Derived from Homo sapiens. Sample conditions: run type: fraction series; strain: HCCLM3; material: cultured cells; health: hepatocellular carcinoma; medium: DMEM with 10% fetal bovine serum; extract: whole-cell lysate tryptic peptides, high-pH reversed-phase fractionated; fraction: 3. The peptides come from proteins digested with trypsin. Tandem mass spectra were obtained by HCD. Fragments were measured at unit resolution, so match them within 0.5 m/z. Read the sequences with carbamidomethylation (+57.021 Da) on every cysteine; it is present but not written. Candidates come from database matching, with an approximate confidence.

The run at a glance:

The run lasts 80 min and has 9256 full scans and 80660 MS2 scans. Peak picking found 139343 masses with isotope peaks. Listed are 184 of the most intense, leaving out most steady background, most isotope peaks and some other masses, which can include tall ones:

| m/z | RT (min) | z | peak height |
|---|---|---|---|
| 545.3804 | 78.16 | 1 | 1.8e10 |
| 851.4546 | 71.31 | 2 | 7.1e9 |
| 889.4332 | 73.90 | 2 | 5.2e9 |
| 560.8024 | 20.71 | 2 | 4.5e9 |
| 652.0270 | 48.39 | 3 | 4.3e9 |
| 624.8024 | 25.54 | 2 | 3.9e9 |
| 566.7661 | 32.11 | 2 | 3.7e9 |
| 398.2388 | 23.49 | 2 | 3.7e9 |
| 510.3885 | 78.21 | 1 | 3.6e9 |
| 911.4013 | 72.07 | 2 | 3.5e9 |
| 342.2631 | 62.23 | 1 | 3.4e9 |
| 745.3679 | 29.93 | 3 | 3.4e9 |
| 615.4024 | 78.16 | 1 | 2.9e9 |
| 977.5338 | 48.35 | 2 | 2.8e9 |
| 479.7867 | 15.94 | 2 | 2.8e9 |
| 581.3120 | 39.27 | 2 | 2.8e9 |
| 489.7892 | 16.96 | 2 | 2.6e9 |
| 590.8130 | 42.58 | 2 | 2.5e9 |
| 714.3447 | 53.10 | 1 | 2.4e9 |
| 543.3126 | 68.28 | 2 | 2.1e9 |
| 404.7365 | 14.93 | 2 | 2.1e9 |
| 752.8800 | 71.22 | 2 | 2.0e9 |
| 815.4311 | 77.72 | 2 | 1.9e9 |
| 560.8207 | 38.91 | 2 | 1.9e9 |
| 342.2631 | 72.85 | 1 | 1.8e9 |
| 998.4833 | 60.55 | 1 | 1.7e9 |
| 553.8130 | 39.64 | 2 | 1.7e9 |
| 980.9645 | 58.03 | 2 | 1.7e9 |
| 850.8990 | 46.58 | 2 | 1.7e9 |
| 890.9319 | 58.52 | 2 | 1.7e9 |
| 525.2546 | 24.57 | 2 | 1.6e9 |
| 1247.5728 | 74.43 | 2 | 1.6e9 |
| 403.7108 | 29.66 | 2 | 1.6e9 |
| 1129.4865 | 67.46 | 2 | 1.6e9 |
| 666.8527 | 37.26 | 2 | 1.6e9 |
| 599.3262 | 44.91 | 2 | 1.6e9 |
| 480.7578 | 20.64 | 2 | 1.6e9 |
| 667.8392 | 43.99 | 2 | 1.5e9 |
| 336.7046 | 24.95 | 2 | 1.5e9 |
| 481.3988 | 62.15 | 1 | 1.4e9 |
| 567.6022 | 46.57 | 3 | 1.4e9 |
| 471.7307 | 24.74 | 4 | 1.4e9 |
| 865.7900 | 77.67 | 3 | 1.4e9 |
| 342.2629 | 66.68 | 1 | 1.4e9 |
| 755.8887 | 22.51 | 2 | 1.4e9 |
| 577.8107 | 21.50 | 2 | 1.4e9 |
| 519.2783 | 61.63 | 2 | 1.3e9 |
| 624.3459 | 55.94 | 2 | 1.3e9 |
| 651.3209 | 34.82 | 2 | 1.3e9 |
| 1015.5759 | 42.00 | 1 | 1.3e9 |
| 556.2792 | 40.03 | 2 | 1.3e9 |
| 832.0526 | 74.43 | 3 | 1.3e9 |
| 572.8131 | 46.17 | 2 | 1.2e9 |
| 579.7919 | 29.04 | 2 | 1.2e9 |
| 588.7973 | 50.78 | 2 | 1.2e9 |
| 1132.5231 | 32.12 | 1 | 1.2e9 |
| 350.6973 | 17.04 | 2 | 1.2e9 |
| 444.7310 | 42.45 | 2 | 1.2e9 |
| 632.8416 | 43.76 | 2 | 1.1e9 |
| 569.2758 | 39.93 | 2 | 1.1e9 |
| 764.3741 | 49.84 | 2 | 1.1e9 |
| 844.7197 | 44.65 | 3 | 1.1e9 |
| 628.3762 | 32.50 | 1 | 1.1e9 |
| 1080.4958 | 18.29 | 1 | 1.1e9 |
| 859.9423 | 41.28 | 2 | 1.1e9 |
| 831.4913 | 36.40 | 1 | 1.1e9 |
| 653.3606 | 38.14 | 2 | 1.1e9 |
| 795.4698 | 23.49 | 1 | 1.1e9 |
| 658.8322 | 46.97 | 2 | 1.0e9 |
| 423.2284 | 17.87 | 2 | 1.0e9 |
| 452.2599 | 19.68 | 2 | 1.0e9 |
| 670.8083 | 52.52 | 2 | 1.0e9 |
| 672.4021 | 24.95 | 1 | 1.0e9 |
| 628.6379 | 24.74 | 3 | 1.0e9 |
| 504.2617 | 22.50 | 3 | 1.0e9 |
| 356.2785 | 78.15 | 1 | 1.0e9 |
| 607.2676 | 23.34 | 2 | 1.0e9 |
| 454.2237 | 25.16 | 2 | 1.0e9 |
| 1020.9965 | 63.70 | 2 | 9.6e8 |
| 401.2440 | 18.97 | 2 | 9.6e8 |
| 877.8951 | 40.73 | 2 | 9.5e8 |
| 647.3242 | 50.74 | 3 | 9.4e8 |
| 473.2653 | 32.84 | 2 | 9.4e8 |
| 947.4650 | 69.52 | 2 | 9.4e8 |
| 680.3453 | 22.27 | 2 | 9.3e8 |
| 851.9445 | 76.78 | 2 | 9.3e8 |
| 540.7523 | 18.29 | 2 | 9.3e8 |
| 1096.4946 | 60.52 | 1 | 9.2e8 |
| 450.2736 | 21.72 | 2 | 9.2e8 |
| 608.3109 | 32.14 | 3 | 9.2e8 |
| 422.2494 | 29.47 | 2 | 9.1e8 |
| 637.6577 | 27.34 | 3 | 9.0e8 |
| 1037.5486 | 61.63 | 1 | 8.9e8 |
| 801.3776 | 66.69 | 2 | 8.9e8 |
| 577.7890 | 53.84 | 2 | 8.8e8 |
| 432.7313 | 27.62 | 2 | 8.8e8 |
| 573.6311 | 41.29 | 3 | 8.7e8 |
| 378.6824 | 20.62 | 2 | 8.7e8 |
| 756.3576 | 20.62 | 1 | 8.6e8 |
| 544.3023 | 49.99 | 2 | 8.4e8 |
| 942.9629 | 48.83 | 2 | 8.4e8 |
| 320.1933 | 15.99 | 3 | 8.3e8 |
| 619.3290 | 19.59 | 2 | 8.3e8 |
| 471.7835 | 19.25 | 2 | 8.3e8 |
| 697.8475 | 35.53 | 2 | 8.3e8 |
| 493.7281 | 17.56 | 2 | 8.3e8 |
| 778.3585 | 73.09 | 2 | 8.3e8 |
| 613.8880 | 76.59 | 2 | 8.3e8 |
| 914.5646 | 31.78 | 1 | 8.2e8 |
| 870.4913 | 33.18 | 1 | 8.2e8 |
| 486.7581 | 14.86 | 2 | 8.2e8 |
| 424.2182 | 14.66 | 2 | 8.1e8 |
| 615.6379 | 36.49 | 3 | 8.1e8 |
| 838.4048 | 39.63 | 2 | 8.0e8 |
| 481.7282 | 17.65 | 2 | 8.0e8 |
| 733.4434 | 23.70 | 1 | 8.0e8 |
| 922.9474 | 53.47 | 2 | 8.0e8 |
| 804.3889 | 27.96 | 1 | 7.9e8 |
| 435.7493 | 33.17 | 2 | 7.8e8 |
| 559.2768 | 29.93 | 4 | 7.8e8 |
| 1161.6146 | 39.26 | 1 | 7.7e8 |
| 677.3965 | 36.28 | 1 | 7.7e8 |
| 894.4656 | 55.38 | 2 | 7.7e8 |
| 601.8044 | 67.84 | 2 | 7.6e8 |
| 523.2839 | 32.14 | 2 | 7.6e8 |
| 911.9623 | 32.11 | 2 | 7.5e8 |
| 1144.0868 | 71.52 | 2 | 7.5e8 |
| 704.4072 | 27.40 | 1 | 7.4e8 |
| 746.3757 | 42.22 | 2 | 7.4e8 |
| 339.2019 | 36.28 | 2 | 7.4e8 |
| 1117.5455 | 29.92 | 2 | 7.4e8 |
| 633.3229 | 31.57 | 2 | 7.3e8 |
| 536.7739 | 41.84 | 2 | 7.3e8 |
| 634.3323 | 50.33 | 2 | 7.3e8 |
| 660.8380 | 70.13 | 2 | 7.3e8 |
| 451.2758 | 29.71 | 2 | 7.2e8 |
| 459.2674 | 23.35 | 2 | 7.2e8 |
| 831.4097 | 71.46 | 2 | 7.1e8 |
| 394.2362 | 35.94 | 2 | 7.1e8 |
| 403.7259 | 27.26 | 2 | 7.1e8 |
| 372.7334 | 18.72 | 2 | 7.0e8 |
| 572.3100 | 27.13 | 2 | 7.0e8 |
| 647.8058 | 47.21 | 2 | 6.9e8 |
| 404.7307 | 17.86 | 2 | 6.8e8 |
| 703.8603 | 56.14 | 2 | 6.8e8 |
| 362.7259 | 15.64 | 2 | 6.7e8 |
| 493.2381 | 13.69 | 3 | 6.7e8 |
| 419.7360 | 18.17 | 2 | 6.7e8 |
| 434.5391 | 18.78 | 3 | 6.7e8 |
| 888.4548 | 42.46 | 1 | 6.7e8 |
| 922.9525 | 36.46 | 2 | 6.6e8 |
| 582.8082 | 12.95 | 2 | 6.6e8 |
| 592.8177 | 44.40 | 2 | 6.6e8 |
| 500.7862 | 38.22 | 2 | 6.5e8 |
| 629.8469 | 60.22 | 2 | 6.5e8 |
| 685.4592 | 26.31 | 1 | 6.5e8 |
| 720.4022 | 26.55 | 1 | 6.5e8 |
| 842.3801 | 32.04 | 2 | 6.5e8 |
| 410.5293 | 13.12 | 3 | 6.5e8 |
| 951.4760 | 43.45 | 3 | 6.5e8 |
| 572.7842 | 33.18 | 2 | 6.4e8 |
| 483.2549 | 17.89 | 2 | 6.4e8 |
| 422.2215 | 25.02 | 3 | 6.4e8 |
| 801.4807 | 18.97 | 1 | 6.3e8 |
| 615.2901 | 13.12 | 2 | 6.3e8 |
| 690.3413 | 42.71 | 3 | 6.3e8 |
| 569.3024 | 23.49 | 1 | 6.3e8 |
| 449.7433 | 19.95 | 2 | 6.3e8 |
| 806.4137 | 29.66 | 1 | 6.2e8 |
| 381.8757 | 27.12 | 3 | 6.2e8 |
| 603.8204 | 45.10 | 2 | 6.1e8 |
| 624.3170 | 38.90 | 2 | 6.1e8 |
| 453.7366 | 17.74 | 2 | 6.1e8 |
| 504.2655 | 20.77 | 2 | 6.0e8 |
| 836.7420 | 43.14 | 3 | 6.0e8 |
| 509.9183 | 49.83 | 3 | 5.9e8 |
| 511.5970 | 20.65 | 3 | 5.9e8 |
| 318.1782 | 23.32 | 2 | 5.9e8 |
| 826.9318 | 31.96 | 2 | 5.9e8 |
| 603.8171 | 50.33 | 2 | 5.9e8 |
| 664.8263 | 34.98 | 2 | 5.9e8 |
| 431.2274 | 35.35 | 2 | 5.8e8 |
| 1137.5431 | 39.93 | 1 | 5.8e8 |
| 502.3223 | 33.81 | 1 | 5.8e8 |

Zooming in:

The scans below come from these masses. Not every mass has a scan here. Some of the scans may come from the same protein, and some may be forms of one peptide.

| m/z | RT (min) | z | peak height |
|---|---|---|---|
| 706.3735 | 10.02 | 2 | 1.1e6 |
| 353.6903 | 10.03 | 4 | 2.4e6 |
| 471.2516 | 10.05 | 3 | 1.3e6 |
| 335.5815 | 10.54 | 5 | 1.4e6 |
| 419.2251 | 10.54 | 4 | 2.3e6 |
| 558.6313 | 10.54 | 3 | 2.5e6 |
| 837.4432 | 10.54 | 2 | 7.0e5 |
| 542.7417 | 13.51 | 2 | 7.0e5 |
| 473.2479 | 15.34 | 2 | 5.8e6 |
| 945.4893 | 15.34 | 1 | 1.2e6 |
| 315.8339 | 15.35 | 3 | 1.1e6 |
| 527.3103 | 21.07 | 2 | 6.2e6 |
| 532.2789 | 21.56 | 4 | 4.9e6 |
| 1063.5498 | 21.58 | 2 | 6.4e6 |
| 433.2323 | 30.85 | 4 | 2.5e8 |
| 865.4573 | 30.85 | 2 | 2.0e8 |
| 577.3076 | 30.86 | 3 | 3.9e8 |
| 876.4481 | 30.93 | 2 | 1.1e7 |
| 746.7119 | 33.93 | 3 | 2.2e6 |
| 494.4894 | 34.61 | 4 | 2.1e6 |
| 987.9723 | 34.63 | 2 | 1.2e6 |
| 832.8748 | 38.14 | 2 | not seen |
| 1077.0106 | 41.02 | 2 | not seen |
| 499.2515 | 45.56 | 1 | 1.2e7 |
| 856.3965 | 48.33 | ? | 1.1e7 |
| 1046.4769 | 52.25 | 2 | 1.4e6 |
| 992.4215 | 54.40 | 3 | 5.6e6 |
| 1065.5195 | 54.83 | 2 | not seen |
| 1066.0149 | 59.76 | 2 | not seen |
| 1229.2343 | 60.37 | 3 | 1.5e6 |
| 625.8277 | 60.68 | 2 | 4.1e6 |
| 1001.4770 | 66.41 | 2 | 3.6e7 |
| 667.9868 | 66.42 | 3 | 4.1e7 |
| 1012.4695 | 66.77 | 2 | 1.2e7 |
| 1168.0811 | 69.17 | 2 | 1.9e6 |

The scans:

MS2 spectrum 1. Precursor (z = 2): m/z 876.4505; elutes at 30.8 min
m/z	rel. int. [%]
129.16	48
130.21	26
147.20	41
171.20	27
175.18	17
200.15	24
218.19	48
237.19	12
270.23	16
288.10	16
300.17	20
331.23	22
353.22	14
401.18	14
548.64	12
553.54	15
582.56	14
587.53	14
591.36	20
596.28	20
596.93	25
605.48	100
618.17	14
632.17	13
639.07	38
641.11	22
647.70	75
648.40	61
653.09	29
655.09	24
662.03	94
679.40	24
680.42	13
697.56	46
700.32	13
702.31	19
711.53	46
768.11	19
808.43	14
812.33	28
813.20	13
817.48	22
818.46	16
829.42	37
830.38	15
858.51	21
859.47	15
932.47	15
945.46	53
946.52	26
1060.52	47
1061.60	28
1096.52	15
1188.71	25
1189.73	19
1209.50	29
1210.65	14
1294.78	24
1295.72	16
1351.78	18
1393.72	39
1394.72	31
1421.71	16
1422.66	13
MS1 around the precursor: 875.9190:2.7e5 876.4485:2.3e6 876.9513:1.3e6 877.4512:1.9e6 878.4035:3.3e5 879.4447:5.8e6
Match: LGETYKDHENIVIAK plus a sodium ion in place of a proton (+21.982 Da), site not determined - fairly high
Source protein: Protein disulfide-isomerase (P4HB, P07237)
What each peak is: 129.16 y1-H2O+, 147.20 y1+, 171.20 b2+, 200.15 y2-H2O+, 218.19 y2+, 300.17 b3+, 331.23 y3+, 401.18 b4+, 605.48 b10++, 662.03 b11++, 711.53 b12++, 768.11 b13++, 808.43 y7+, 945.46 y8+, 946.52 y8+ isotope, 1060.52 y9+, 1061.60 y9+ isotope, 1188.71 y10+, 1189.73 y10+ isotope, 1209.50 b10+, 1210.65 b10+ isotope, 1351.78 y11+, 1421.71 b12+, 1422.66 b12+ isotope

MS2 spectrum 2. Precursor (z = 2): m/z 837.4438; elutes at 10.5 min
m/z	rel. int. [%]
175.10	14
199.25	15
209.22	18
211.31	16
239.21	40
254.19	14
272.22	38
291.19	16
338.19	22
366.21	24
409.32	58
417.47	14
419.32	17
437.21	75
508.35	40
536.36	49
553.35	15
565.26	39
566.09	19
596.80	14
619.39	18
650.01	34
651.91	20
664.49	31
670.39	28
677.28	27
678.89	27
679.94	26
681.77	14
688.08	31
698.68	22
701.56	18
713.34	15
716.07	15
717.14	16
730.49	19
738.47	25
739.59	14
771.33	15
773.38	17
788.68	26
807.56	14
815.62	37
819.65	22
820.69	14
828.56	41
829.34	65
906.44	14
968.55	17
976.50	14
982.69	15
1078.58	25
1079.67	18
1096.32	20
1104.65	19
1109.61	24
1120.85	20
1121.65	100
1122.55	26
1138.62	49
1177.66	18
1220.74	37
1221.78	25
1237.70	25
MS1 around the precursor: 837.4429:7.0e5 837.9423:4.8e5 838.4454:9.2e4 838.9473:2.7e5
Match: VVTHVQSGTAEHRPR - high
Source protein: Protein TANC1 (TANC1, Q9C0D5)
What each peak is: 175.10 y1+, 199.25 b2+, 254.19 y2-H2O+, 272.22 y2+ or a3+, 409.32 a4+, 419.32 b4-H2O+, 437.21 b4+, 508.35 a5+, 536.36 b5+, 565.26 y4+, 566.09 y4+ isotope, 619.39 y11++, 664.49 b6+, 688.08 y12++, 738.47 y13++, 828.56 p-H2O++, 1109.61 b11+, 1138.62 y10+, 1237.70 y11+

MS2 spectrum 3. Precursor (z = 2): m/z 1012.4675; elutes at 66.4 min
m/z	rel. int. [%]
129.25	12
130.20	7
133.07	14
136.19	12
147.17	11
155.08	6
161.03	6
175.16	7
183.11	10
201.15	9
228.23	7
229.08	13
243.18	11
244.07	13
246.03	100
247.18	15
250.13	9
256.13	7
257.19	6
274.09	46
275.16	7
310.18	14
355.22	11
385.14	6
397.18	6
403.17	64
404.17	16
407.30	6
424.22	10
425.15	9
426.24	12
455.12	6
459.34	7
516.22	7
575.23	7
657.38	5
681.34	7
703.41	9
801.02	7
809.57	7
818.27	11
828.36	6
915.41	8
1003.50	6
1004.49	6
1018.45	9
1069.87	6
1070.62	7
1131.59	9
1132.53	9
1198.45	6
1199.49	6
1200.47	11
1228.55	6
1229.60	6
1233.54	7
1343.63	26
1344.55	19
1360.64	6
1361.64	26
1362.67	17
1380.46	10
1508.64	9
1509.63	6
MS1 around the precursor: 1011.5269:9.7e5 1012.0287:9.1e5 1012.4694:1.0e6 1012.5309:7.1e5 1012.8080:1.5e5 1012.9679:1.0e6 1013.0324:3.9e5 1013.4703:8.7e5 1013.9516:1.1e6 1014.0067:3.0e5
Match: no confident match

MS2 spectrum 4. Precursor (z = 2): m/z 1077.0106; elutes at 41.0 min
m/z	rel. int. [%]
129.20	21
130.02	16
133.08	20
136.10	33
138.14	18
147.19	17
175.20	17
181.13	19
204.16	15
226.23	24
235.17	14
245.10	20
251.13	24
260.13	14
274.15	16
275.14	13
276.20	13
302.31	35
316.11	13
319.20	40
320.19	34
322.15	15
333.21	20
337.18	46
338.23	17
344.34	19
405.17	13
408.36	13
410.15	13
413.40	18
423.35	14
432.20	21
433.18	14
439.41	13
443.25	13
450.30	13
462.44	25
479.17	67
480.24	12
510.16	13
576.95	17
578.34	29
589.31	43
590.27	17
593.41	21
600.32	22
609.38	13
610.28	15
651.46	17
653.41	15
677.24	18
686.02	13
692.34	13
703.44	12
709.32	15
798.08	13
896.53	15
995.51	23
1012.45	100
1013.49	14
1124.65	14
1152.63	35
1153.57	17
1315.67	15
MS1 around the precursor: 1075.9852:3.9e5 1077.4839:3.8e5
Match: TDVQRPQVVEYCVVCGDK as its M+1 isotope - high
Source protein: Nuclear receptor subfamily 2 group C member 2 (NR2C2, P49116)
What each peak is: 129.20 y1-H2O+, 136.10 Y immonium, 147.19 y1+, 245.10 y2-NH3+, 316.11 b3+, 319.20 y3+, 479.17 y4+, 480.24 y4+ isotope, 576.95 b10++, 578.34 y5+, 600.32 b5+, 677.24 y6+, 896.53 a8+, 1124.65 a10+, 1152.63 b10+, 1153.57 b10+ isotope, 1315.67 b11+

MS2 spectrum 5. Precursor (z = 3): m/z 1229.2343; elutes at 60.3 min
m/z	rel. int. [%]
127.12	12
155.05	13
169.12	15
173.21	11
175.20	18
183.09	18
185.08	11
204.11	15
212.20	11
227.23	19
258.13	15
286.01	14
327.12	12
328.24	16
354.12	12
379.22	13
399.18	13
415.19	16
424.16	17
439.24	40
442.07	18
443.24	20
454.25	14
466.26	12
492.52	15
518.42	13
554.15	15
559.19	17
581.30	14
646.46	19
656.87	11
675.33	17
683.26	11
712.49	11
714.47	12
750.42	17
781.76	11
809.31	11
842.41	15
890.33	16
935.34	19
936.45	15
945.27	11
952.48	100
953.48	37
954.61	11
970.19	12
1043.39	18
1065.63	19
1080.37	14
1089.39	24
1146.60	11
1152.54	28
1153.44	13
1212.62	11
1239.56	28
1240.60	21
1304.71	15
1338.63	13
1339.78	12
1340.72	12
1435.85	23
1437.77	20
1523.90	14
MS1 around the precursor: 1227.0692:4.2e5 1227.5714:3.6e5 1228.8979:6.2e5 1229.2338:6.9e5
Match: EAGSDFGPETSPVLHLDHSADSPVSSLPTAEDTYR as its M+1 isotope - fairly high
Source protein: Protein TANC1 (TANC1, Q9C0D5)
What each peak is: 173.21 a2+ or b4++, 175.20 y1+, 183.09 b2-H2O+, 258.13 b3+, 327.12 b4-H2O+, 439.24 y3+, 554.15 y4+, 683.26 y5+, 890.33 b9+, 952.48 y8+, 953.48 y8+ isotope, 1065.63 y9+, 1152.54 y10+, 1153.44 y10+ isotope, 1239.56 y11+, 1240.60 y11+ isotope, 1338.63 y12+, 1339.78 y12+ isotope, 1435.85 y13+

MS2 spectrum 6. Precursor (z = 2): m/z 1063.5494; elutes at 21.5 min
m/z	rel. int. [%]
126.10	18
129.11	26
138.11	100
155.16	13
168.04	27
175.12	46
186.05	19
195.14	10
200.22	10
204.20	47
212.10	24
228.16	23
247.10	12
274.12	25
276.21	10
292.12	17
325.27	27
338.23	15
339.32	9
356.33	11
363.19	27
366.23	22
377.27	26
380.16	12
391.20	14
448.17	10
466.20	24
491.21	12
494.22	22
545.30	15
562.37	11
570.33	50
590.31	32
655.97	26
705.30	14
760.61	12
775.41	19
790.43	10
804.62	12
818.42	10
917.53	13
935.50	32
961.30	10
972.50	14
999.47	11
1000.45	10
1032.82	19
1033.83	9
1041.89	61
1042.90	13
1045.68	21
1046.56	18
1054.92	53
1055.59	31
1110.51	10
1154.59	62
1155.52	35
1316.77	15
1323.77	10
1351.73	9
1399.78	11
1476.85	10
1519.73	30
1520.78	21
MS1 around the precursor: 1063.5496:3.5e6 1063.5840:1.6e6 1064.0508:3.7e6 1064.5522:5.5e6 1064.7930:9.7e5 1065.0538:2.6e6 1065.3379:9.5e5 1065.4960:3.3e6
Match: KVQYAPERPGPQPTAETTR - high
Source protein: Beta-arrestin-1 (ARRB1, P49407)
What each peak is: 175.12 y1+, 200.22 a2+, 228.16 b2+, 276.21 y2+, 338.23 b3-H2O+, 356.33 b3+, 377.27 y3+, 491.21 a4+, 562.37 a5+, 590.31 b5+, 655.97 y12++, 775.41 y7+, 804.62 y15++, 972.50 b8+, 999.47 y18++, 1054.92 p-H2O++, 1154.59 y11+, 1155.52 y11+ isotope, 1323.77 a12+, 1351.73 b12+, 1519.73 y14-NH3+, 1520.78 y14-NH3+ isotope

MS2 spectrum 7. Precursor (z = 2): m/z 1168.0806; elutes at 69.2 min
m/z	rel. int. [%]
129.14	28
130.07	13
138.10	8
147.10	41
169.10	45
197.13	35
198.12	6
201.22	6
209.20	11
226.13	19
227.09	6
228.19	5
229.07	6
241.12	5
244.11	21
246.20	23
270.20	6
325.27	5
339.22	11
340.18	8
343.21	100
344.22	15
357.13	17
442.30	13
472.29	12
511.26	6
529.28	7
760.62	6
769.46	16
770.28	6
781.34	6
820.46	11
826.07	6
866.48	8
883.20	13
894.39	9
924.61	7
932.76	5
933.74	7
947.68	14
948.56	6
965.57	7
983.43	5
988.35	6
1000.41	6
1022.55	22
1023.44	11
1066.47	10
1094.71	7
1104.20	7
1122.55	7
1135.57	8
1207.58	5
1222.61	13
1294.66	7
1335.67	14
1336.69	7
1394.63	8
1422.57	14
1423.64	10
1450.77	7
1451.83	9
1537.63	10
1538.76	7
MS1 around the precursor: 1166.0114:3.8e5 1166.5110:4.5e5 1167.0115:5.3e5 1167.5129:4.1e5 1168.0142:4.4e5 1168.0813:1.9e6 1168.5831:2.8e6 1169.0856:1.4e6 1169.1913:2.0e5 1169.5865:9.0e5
Match: DKLDGNELDLSLSDLNEVPVK with a sodium ion in place of a proton (+21.982 Da) (unlocalised) - fairly high
Source protein: Leucine-rich repeat-containing protein 59 (LRRC59, Q96AG4)
What each peak is: 129.14 y1-H2O+, 147.10 y1+, 226.13 b2-H2O+, 229.07 y2-NH3+, 244.11 b2+, 246.20 y2+, 325.27 y3-H2O+, 339.22 b3-H2O+, 343.21 y3+, 357.13 b3+, 442.30 y4+, 472.29 b4+, 511.26 b5-H2O+, 529.28 b5+, 769.46 b14++, 883.20 b16++, 947.68 b17++, 983.43 y9-NH3+, 1000.41 y9+, 1022.55 b9+, 1023.44 b9+ isotope, 1135.57 b10+, 1222.61 b11+, 1335.67 b12+, 1336.69 b12+ isotope, 1394.63 a13+, 1422.57 b13+, 1423.64 b13+ isotope, 1450.77 y13+, 1537.63 b14+, 1538.76 b14+ isotope

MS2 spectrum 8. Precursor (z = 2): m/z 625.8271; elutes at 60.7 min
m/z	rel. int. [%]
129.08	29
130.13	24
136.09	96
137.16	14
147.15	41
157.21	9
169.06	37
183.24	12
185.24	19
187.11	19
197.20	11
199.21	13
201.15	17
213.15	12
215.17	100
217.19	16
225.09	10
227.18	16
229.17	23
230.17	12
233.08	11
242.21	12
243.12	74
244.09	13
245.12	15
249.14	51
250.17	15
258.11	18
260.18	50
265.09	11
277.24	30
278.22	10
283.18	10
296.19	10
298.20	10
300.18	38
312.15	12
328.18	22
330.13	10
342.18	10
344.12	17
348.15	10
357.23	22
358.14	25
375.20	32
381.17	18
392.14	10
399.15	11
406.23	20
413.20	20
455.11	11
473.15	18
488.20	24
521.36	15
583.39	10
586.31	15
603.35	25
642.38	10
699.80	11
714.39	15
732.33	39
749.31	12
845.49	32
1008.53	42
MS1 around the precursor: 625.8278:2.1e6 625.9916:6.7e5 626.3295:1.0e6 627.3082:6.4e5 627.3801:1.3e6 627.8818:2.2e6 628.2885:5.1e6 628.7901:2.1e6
Match: LEYLEDIDLK - high
Source protein: Peroxiredoxin-like 2A (PRXL2A, Q9BRX8)
What each peak is: 129.08 y1-H2O+, 136.09 Y immonium, 147.15 y1+, 215.17 a2+, 225.09 b2-H2O+, 242.21 y2-H2O+, 243.12 b2+, 260.18 y2+, 357.23 y3-H2O+, 375.20 y3+, 406.23 b3+, 488.20 y4+, 586.31 y5-NH3+, 603.35 y5+, 714.39 y6-H2O+, 732.33 y6+, 845.49 y7+, 1008.53 y8+

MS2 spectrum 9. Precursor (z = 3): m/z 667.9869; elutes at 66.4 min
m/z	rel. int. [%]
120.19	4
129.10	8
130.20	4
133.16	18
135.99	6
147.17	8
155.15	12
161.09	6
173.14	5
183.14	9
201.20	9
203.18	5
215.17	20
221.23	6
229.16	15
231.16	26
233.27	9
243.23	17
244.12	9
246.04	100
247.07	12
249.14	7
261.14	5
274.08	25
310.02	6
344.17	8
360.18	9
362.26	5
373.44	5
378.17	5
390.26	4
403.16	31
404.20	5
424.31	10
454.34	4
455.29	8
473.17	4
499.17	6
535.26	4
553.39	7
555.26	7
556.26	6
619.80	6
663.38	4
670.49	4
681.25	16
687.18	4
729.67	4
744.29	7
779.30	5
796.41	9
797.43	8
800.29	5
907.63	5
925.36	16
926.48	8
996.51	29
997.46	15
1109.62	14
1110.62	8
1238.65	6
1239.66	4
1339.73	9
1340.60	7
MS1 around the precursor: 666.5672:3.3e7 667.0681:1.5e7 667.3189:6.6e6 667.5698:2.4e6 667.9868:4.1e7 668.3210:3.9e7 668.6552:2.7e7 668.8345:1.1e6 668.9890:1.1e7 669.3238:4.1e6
Match: CLELFTELAEDKENYK - high
Source protein: Heat shock protein HSP 90-alpha (HSP90AA1, P07900)
What each peak is: 120.19 F immonium, 129.10 y1-H2O+, 133.16 a1+, 135.99 Y immonium, 147.17 y1+, 246.04 a2+, 274.08 b2+, 310.02 y2+, 403.16 b3+, 404.20 b3+ isotope, 424.31 y3+, 535.26 y4-H2O+, 553.39 y4+, 555.26 y9++, 619.80 y10++, 670.49 y11++, 681.25 y5+, 779.30 y6-NH3+, 796.41 y6+, 800.29 y13++, 925.36 y7+, 926.48 y7+ isotope, 996.51 y8+, 997.46 y8+ isotope, 1109.62 y9+, 1110.62 y9+ isotope, 1238.65 y10+, 1239.66 y10+ isotope, 1339.73 y11+, 1340.60 y11+ isotope

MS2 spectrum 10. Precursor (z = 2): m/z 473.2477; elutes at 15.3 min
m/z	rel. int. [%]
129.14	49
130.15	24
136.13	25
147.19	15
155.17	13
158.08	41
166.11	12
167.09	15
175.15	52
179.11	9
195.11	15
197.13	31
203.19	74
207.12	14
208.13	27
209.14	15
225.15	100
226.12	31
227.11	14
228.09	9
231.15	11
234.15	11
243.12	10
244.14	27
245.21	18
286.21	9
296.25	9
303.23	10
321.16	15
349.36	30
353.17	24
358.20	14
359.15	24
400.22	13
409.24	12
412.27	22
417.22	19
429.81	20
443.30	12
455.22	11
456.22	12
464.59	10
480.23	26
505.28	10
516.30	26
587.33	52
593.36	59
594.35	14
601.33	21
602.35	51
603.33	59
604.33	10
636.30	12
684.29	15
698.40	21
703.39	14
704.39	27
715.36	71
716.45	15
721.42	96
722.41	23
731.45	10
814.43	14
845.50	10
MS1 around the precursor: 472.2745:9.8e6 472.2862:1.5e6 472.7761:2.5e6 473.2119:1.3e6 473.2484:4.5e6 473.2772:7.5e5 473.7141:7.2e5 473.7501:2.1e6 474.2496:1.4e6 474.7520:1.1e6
Match: SHQLAAYR - high
Source protein: Protein TANC1 (TANC1, Q9C0D5)
What each peak is: 136.13 Y immonium, 158.08 y1-NH3+, 175.15 y1+, 197.13 a2+, 207.12 b2-H2O+, 225.15 b2+, 321.16 y2-NH3+, 353.17 b3+, 409.24 y3+, 429.81 y7++, 480.23 y4+, 593.36 y5+, 594.35 y5+ isotope, 704.39 y6-NH3+, 721.42 y6+, 722.41 y6+ isotope

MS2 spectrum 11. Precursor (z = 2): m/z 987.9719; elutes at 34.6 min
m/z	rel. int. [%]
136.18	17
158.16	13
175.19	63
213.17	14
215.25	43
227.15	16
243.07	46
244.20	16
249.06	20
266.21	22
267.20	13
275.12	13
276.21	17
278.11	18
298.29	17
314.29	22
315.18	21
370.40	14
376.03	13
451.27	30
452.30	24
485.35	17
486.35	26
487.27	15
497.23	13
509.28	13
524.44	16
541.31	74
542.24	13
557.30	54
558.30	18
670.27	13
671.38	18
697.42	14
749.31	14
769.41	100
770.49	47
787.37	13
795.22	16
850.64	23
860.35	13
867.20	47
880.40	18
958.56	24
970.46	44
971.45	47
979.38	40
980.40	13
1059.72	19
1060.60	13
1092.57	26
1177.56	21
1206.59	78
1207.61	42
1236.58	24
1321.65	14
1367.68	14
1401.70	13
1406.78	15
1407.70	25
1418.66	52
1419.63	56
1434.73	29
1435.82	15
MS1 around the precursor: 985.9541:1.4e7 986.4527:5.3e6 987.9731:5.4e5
Match: LEASRPDFFNQEHQTR - high
Source protein: Cytosolic iron-sulfur assembly component 3 (CIAO3, Q9H6Q4)
What each peak is: 158.16 y1-NH3+, 175.19 y1+, 215.25 a2+, 243.07 b2+, 276.21 y2+, 314.29 b3+, 541.31 y4+, 542.24 y4+ isotope, 557.30 b5+, 558.30 b5+ isotope, 670.27 y5+, 769.41 b7+, 770.49 b7+ isotope, 850.64 b14++, 867.20 y14++, 979.38 p-H2O++, 1177.56 b10+, 1206.59 y9+, 1207.61 y9+ isotope, 1321.65 y10+, 1418.66 y11+, 1419.63 y11+ isotope, 1434.73 b12+, 1435.82 b12+ isotope

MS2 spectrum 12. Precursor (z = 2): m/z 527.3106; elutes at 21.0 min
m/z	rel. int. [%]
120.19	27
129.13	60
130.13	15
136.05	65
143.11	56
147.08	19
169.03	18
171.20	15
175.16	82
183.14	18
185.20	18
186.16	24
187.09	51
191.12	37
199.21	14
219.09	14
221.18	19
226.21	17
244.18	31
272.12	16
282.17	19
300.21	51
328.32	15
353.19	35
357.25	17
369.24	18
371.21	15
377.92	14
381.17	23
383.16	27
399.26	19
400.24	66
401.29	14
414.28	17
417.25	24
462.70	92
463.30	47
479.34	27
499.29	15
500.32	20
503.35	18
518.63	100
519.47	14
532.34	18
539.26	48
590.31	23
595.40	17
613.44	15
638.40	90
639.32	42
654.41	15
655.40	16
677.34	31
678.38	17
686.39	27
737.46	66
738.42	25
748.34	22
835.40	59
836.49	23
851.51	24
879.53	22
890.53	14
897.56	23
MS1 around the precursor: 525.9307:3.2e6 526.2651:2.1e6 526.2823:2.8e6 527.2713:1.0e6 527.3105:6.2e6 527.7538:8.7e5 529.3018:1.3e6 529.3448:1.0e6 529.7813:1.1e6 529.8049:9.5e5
Match: EGLVVRPQR - fairly high
Source protein: Small ribosomal subunit protein mS26 (MRPS26, Q9BYN8)
What each peak is: 169.03 b2-H2O+, 175.16 y1+, 187.09 b2+, 272.12 a3+, 282.17 b3-H2O+, 300.21 b3+, 377.92 y6++, 381.17 b4-H2O+, 383.16 y3-NH3+, 399.26 b4+, 400.24 y3+, 401.29 y3+ isotope, 462.70 y8++, 518.63 p-H2O++, 654.41 b6+, 655.40 y5+, 879.53 b8+

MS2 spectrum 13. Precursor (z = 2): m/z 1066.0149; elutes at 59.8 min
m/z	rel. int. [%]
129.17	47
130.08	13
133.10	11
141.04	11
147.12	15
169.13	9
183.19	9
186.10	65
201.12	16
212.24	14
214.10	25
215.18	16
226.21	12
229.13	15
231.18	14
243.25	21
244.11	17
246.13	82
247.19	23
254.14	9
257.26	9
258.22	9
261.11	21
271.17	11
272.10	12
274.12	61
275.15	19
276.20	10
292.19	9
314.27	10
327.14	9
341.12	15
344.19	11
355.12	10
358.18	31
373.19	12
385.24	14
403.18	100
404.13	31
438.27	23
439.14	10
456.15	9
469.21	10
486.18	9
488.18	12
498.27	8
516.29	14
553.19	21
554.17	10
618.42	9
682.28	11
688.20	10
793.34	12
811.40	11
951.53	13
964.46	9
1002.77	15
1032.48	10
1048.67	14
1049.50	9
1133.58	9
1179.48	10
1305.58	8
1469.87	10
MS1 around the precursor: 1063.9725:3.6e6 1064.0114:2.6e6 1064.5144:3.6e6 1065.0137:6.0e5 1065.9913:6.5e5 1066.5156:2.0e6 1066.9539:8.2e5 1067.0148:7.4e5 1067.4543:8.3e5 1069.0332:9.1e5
Compared with scan 9, this peptide measures about 129.08 Da heavier. Shared peaks include that scan's b2+, b3+ and y1+. Shifted by that mass: scan 9's y3+ to 553.19 (y4+ here), y4+ to 682.28 (y5+ here).
Match: CLELFTELAEDKEN[+0.9840]YKK - fairly high
Source protein: Heat shock protein HSP 90-alpha (HSP90AA1, P07900)
What each peak is: 129.17 y1-H2O+, 133.10 a1+, 147.12 y1+, 246.13 a2+, 257.26 y2-H2O+, 258.22 y2-NH3+, 274.12 b2+, 385.24 b3-H2O+, 403.18 b3+, 404.13 b3+ isotope, 438.27 y3+, 488.18 a4+, 498.27 b4-H2O+, 516.29 b4+, 553.19 y4+, 554.17 y4+ isotope, 682.28 y5+

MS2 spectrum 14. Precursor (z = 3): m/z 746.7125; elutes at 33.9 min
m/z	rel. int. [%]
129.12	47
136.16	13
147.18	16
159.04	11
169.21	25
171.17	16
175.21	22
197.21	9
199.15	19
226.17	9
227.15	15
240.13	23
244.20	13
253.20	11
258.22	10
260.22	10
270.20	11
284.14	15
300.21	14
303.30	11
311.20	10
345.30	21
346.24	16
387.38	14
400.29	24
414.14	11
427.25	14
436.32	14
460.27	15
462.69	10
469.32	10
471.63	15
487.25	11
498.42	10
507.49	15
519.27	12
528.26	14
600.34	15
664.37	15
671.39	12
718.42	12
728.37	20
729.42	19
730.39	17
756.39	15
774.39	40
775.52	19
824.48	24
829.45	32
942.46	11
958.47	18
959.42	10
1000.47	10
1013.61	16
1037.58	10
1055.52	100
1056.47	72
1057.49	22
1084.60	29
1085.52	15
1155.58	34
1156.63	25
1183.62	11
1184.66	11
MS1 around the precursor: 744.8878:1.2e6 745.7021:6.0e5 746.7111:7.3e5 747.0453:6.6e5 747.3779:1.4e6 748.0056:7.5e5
Match: RFSQGPTPAAAVPEGTAAEGAPR - high
Source protein: tRNA-dihydrouridine(47) synthase [NAD(P)(+)]-like (DUS3L, Q96G46)
What each peak is: 129.12 a1+, 175.21 y1+, 260.22 b4++, 400.29 y4+, 436.32 b8++, 507.49 b10++, 519.27 b4+, 528.26 y11++, 600.34 y6+, 671.39 y7+, 756.39 b7-H2O+, 774.39 b7+, 775.52 b7+ isotope, 829.45 y9+, 942.46 b9+, 958.47 y10+, 959.42 y10+ isotope, 1013.61 b10+, 1037.58 y11-H2O+, 1055.52 y11+, 1056.47 y11+ isotope, 1084.60 b11+, 1085.52 b11+ isotope, 1183.62 b12+

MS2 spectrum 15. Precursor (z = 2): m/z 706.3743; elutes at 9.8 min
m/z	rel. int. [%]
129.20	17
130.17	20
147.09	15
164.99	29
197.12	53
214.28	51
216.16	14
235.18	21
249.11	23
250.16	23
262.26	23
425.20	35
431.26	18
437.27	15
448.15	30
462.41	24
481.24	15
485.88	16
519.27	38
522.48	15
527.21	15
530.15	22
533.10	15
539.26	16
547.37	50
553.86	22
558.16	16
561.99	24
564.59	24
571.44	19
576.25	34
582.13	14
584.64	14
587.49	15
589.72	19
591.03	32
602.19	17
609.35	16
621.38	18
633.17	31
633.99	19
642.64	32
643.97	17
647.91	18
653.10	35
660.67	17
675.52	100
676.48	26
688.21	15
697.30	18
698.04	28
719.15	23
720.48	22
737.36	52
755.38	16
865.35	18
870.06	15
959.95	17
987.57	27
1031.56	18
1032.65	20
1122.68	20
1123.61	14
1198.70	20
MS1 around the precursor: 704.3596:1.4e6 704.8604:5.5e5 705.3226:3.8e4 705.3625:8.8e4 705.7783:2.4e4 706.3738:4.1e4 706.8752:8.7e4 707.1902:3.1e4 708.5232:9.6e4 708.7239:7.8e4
Match: GRPHVKPTNYDK - high
Source protein: tRNA-dihydrouridine(47) synthase [NAD(P)(+)]-like (DUS3L, Q96G46)
What each peak is: 129.20 y1-H2O+, 130.17 y1-NH3+, 147.09 y1+, 197.12 b2-NH3+, 214.28 b2+, 262.26 y2+, 425.20 y3+, 431.26 b4-NH3+, 448.15 b4+, 519.27 a5+, 539.26 y4+, 547.37 b5+, 675.52 b6+, 676.48 b6+ isotope, 697.30 p-H2O++, 737.36 y6+, 755.38 b7-NH3+, 865.35 y7+, 987.57 b9+, 1198.70 y10+

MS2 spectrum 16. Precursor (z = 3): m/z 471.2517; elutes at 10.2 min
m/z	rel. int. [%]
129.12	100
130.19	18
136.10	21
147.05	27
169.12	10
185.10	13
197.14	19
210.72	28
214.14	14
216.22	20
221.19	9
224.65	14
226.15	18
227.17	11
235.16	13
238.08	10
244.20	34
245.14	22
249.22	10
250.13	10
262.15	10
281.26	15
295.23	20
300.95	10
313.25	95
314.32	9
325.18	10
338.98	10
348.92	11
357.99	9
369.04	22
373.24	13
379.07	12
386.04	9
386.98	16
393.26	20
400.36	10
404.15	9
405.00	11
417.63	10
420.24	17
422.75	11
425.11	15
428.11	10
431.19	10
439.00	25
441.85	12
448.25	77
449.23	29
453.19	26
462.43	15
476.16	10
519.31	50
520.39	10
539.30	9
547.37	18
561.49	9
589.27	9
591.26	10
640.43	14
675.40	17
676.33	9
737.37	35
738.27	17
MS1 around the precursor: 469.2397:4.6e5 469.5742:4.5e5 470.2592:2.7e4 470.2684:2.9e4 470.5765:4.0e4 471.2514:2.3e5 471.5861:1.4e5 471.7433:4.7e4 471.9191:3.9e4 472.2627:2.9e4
The same neutral mass as scan 15, in a different charge state and at about the same time. The peaks in common include that scan's b2+, b4+, b5+, b6+, y1+, y2+, y4+ and y6+.
Match: GRPHVKPTNYDK - high
Source protein: tRNA-dihydrouridine(47) synthase [NAD(P)(+)]-like (DUS3L, Q96G46)
What each peak is: 129.12 y1-H2O+, 136.10 Y immonium, 147.05 y1+, 197.14 b2-NH3+, 214.14 b2+, 224.65 b4++, 262.15 y2+, 386.98 b7++, 431.19 b4-NH3+, 448.25 b4+, 449.23 b4+ isotope, 519.31 a5+, 539.30 y4+, 547.37 b5+, 640.43 y5+, 675.40 b6+, 676.33 b6+ isotope, 737.37 y6+, 738.27 y6+ isotope

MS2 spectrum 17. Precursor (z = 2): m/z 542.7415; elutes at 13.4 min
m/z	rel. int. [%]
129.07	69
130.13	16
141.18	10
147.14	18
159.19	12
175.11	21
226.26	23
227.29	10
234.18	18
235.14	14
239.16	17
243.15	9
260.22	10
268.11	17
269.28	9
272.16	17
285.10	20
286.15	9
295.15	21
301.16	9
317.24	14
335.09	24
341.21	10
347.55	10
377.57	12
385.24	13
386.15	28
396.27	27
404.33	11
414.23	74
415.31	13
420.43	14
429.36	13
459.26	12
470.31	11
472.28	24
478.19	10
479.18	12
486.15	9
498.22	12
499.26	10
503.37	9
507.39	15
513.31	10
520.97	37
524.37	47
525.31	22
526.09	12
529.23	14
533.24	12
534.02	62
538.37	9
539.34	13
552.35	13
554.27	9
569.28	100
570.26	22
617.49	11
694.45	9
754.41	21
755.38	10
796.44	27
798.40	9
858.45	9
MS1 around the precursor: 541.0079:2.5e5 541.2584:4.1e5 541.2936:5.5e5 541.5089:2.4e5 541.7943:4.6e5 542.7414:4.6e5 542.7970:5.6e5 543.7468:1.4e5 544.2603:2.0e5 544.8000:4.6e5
Match: QCNLPHCR - high
Source protein: Histone acetyltransferase p300 (EP300, Q09472)
What each peak is: 175.11 y1+, 272.16 b2-NH3+, 285.10 y4++, 335.09 y2+, 385.24 b3-H2O+, 386.15 b3-NH3+, 472.28 y3+, 498.22 b4-H2O+, 534.02 p-H2O++, 569.28 y4+, 570.26 y4+ isotope, 796.44 y6+

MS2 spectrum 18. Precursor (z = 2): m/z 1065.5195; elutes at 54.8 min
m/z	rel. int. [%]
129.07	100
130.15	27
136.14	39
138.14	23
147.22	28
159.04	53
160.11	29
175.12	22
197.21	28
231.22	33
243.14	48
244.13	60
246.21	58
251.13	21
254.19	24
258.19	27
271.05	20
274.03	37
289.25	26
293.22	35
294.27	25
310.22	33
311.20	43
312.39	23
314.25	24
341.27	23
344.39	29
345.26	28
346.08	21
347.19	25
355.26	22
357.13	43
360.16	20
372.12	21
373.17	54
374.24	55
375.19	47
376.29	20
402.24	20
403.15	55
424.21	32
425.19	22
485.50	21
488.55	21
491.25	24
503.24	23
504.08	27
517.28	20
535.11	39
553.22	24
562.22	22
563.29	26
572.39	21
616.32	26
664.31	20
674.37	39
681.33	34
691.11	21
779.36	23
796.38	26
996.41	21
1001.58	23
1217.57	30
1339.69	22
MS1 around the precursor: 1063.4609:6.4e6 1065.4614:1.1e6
Compared with scan 9, the neutral mass is about 128.09 Da heavier. Shared peaks include that scan's y1+, y2+, y3+, y4+, y5+, y6+, y8+ and y11+. Moved by the same mass: that scan's b2+ to 402.24 (b3+ here).
Match: KCLELFTELAEDKENYK - high
Source protein: Heat shock protein HSP 90-alpha (HSP90AA1, P07900)
What each peak is: 129.07 y1-H2O+, 136.14 Y immonium, 147.22 y1+, 271.05 b2-H2O+, 289.25 b2+, 310.22 y2+, 374.24 a3+, 402.24 b3+, 424.21 y3+, 503.24 a4+, 553.22 y4+, 616.32 a5+, 664.31 y5-NH3+, 681.33 y5+, 779.36 y6-NH3+, 796.38 y6+, 996.41 y8+, 1001.58 y16++, 1339.69 y11+

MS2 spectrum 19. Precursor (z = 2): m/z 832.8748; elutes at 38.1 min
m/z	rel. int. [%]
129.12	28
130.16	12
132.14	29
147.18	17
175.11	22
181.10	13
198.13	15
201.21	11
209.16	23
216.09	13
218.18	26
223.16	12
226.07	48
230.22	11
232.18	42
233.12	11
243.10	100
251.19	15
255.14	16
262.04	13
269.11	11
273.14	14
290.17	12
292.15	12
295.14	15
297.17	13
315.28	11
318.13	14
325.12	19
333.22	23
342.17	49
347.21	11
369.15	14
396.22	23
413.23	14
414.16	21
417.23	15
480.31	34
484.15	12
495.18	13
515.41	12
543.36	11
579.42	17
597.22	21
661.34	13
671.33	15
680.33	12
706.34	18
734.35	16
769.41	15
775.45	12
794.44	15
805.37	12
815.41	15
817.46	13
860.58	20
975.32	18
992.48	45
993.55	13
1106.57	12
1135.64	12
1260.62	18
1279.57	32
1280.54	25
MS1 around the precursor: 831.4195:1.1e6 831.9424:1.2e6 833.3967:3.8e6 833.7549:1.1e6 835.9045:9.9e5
Match: GSQIGSCGTGVQWDGR - fairly high
Source protein: tRNA wybutosine-synthesizing protein 4 (LCMT2, O60294)
What each peak is: 175.11 y1+, 232.18 y2+, 255.14 b3-H2O+, 273.14 b3+, 347.21 y3+, 369.15 b4-NH3+, 661.34 y5+, 817.46 y7+, 975.32 y9+, 1135.64 y10+, 1279.57 y12+, 1280.54 y12+ isotope

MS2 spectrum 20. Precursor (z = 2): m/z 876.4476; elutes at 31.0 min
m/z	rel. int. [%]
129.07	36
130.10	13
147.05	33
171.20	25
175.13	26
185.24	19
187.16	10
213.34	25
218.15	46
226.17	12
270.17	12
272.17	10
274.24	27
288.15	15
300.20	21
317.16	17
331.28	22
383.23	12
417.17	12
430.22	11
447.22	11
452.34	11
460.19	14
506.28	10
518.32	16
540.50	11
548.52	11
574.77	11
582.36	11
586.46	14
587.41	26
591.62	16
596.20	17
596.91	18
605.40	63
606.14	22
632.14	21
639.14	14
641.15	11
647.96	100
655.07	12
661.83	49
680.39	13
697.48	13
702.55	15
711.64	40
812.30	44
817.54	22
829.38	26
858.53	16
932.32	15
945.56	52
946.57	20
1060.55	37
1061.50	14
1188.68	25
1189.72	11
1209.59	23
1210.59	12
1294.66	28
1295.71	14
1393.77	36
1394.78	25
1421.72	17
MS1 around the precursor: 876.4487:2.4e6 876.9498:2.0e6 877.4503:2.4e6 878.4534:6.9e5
Same precursor as scan 1 and at about the same time. A modification may sit on another residue here, which would move the fragments between the two sites. Shared peaks include scan 1's b11++, b12+, b12++, y1+, y2+, y3+, y9+ and y10+.
Match: LGETYKDHENIVIAK with a sodium ion in place of a proton (+21.982 Da) (unlocalised) - fairly high
Source protein: Protein disulfide-isomerase (P4HB, P07237)
What each peak is: 129.07 y1-H2O+, 147.05 y1+, 171.20 b2+, 218.15 y2+, 272.17 a3+, 300.20 b3+, 331.28 y3+, 383.23 b4-H2O+, 430.22 y4+, 548.52 b9++, 605.40 b10++, 661.83 b11++, 711.64 b12++, 829.38 b7+, 1060.55 y9+, 1061.50 y9+ isotope, 1188.68 y10+, 1189.72 y10+ isotope, 1209.59 b10+, 1210.59 b10+ isotope, 1294.66 a11+, 1421.72 b12+

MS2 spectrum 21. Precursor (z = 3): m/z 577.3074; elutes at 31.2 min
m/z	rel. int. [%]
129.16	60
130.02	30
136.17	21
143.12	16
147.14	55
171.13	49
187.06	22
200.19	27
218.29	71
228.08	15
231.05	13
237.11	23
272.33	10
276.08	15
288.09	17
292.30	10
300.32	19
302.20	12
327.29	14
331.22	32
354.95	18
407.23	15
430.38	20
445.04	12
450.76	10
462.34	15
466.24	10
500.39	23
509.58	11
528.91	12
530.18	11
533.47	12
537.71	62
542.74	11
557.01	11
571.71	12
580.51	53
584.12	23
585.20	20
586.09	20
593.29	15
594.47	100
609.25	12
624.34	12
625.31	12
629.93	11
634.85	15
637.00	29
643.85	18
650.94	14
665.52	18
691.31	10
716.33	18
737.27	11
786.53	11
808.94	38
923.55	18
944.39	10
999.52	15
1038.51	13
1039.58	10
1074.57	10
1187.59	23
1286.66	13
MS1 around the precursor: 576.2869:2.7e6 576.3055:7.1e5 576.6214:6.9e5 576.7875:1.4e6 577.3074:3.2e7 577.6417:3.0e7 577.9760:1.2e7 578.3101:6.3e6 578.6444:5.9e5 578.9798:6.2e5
Compared with scan 20, the neutral mass is about 21.98 Da lighter. The peaks in common include that scan's b2+, b3+, y1+, y2+, y3+ and y4+. Moved by the same mass, divided by the ion's charge: scan 20's b9++ to 537.71, b10+ to 1187.59, b10++ to 594.47, b11++ to 650.94, y9+ to 1038.51.
Match: LGETYKDHENIVIAK - high
Source protein: Protein disulfide-isomerase (P4HB, P07237)
What each peak is: 129.16 y1-H2O+, 136.17 Y immonium, 143.12 a2+, 147.14 y1+, 171.13 b2+, 200.19 y2-H2O+, 218.29 y2+, 272.33 y5++ or a3+, 300.32 b3+, 331.22 y3+, 430.38 y4+, 462.34 y8++, 537.71 b9++, 584.12 y10++, 594.47 b10++, 650.94 b11++, 665.52 y11++, 786.53 y7+, 808.94 y14++, 923.55 y8+, 944.39 b8+, 1038.51 y9+, 1039.58 y9+ isotope, 1187.59 b10+

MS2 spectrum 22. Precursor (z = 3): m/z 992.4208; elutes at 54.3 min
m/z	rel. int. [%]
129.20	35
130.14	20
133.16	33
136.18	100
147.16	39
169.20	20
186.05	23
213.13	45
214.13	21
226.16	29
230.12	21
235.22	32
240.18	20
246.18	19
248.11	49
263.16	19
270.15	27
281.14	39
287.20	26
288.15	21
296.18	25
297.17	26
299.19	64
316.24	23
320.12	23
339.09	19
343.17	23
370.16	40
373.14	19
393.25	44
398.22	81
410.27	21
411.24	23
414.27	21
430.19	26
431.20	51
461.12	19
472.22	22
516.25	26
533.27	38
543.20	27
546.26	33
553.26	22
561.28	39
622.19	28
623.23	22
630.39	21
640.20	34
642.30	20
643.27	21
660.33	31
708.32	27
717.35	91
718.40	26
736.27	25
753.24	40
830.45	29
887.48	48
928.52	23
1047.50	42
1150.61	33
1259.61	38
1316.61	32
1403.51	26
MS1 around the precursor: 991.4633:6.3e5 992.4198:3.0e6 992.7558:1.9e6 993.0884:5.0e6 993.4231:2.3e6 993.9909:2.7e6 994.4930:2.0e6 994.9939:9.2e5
Match: SCYNDLPSNVYVCSGPDCGLGNDNAVK - high
Source protein: Rab proteins geranylgeranyltransferase component A 1 (CHM, P24386)
What each peak is: 129.20 y1-H2O+, 136.18 Y immonium, 147.16 y1+, 230.12 b2-H2O+, 246.18 y2+, 248.11 b2+, 263.16 b4++, 299.19 y3-H2O+, 411.24 b3+, 414.27 y4-NH3+, 431.20 y4+, 546.26 y5+, 622.19 b5-H2O+, 630.39 y12++, 640.20 b5+, 642.30 y6-H2O+, 643.27 y6-NH3+, 660.33 y6+, 717.35 y7+, 718.40 y7+ isotope, 736.27 b6-NH3+, 753.24 b6+, 830.45 y8+, 887.48 y9+, 1047.50 y10+, 1150.61 b10+, 1259.61 y12+, 1316.61 y13+, 1403.51 y14+

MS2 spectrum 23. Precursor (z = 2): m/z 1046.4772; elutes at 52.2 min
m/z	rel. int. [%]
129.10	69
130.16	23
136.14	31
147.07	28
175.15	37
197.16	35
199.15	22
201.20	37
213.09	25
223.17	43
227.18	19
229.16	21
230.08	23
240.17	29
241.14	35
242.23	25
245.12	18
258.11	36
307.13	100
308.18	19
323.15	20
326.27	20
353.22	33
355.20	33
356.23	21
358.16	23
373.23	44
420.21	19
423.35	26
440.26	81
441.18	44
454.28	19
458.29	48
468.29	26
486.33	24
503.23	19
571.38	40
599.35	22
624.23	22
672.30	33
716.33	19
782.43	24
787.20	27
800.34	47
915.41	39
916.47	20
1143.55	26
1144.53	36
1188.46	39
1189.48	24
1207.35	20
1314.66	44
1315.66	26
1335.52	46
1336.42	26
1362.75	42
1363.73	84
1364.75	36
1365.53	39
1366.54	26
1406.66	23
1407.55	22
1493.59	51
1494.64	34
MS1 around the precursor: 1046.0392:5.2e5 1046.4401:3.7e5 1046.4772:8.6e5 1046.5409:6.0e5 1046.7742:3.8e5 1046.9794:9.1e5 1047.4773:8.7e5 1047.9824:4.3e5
Match: KEDLISAFGTDDQTEICK with a sodium ion in place of a proton (+21.982 Da); the site is not settled - fairly high
Source protein: Ribosome maturation protein SBDS (SBDS, Q9Y3A5)
What each peak is: 129.10 y1-H2O+, 147.07 y1+, 230.08 a2+, 240.17 b2-H2O+, 241.14 b2-NH3+, 258.11 b2+, 307.13 y2+, 355.20 b3-H2O+, 373.23 b3+, 420.21 y3+, 458.29 a4+, 468.29 b4-H2O+, 486.33 b4+, 571.38 y4+ or a5+, 599.35 b5+, 672.30 y5+, 782.43 y6-H2O+, 800.34 y6+, 915.41 y7+, 916.47 y7+ isotope, 1188.46 y10+, 1189.48 y10+ isotope, 1335.52 y11+, 1336.42 y11+ isotope, 1406.66 y12+, 1407.55 y12+ isotope, 1493.59 y13+, 1494.64 y13+ isotope

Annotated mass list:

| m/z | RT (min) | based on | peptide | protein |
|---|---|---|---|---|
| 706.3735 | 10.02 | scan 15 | GRPHVKPTNYDK | DUS3L |
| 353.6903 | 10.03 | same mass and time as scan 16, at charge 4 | GRPHVKPTNYDK | DUS3L |
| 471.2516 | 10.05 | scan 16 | GRPHVKPTNYDK | DUS3L |
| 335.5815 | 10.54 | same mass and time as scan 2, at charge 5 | VVTHVQSGTAEHRPR | TANC1 |
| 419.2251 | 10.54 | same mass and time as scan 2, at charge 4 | VVTHVQSGTAEHRPR | TANC1 |
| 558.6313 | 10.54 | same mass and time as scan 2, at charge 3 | VVTHVQSGTAEHRPR | TANC1 |
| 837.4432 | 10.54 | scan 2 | VVTHVQSGTAEHRPR | TANC1 |
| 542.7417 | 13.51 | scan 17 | QCNLPHCR | EP300 |
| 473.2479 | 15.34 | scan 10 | SHQLAAYR | TANC1 |
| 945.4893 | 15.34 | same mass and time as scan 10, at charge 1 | SHQLAAYR | TANC1 |
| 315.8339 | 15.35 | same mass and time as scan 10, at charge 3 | SHQLAAYR | TANC1 |
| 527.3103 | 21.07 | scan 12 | EGLVVRPQR | MRPS26 |
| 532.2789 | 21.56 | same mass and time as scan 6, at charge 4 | KVQYAPERPGPQPTAETTR | ARRB1 |
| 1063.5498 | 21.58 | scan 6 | KVQYAPERPGPQPTAETTR | ARRB1 |
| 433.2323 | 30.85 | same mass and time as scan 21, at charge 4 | LGETYKDHENIVIAK | P4HB |
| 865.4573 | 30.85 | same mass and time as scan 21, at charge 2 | LGETYKDHENIVIAK | P4HB |
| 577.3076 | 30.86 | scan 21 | LGETYKDHENIVIAK | P4HB |
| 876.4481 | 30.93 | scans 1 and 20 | LGETYKDHENIVIAK plus a sodium ion in place of a proton (+21.982 Da), site not determined | P4HB |
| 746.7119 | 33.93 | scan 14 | RFSQGPTPAAAVPEGTAAEGAPR | DUS3L |
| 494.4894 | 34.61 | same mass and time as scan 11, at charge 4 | LEASRPDFFNQEHQTR | CIAO3 |
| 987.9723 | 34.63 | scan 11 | LEASRPDFFNQEHQTR | CIAO3 |
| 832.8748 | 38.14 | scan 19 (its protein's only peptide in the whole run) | GSQIGSCGTGVQWDGR | LCMT2 (rests on one peptide) |
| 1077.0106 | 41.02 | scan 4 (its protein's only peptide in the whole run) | TDVQRPQVVEYCVVCGDK as its M+1 isotope | NR2C2 (rests on one peptide) |
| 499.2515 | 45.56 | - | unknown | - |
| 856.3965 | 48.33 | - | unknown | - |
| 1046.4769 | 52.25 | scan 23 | KEDLISAFGTDDQTEICK, carrying a sodium ion in place of a proton (+21.982 Da) at an undetermined site | SBDS |
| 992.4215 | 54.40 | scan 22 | SCYNDLPSNVYVCSGPDCGLGNDNAVK | CHM |
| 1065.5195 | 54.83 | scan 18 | KCLELFTELAEDKENYK | HSP90AA1 |
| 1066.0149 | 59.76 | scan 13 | CLELFTELAEDKEN[+0.9840]YKK | HSP90AA1 |
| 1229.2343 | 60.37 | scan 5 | EAGSDFGPETSPVLHLDHSADSPVSSLPTAEDTYR as its M+1 isotope | TANC1 |
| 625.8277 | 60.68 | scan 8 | LEYLEDIDLK | PRXL2A |
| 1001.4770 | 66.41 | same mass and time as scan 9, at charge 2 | CLELFTELAEDKENYK | HSP90AA1 |
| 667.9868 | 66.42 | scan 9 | CLELFTELAEDKENYK | HSP90AA1 |
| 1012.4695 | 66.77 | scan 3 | unknown | - |
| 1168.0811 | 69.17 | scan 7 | DKLDGNELDLSLSDLNEVPVK with a sodium ion in place of a proton (+21.982 Da) (unlocalised) | LRRC59 |

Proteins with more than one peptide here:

- Scans 2, 5 and 10: 3 peptides of Protein TANC1 (TANC1, Q9C0D5). These scans cover residues 19-53, 532-539 and 1705-1719 of its 1861 residues.
- Scans 9, 13 and 18: 3 peptides of Heat shock protein HSP 90-alpha (HSP90AA1, P07900). These scans cover residues 419-436 of its 732 residues.
- Scans 14, 15 and 16: 2 peptides of tRNA-dihydrouridine(47) synthase [NAD(P)(+)]-like (DUS3L, Q96G46). These scans cover residues 109-120 and 234-256 of its 650 residues.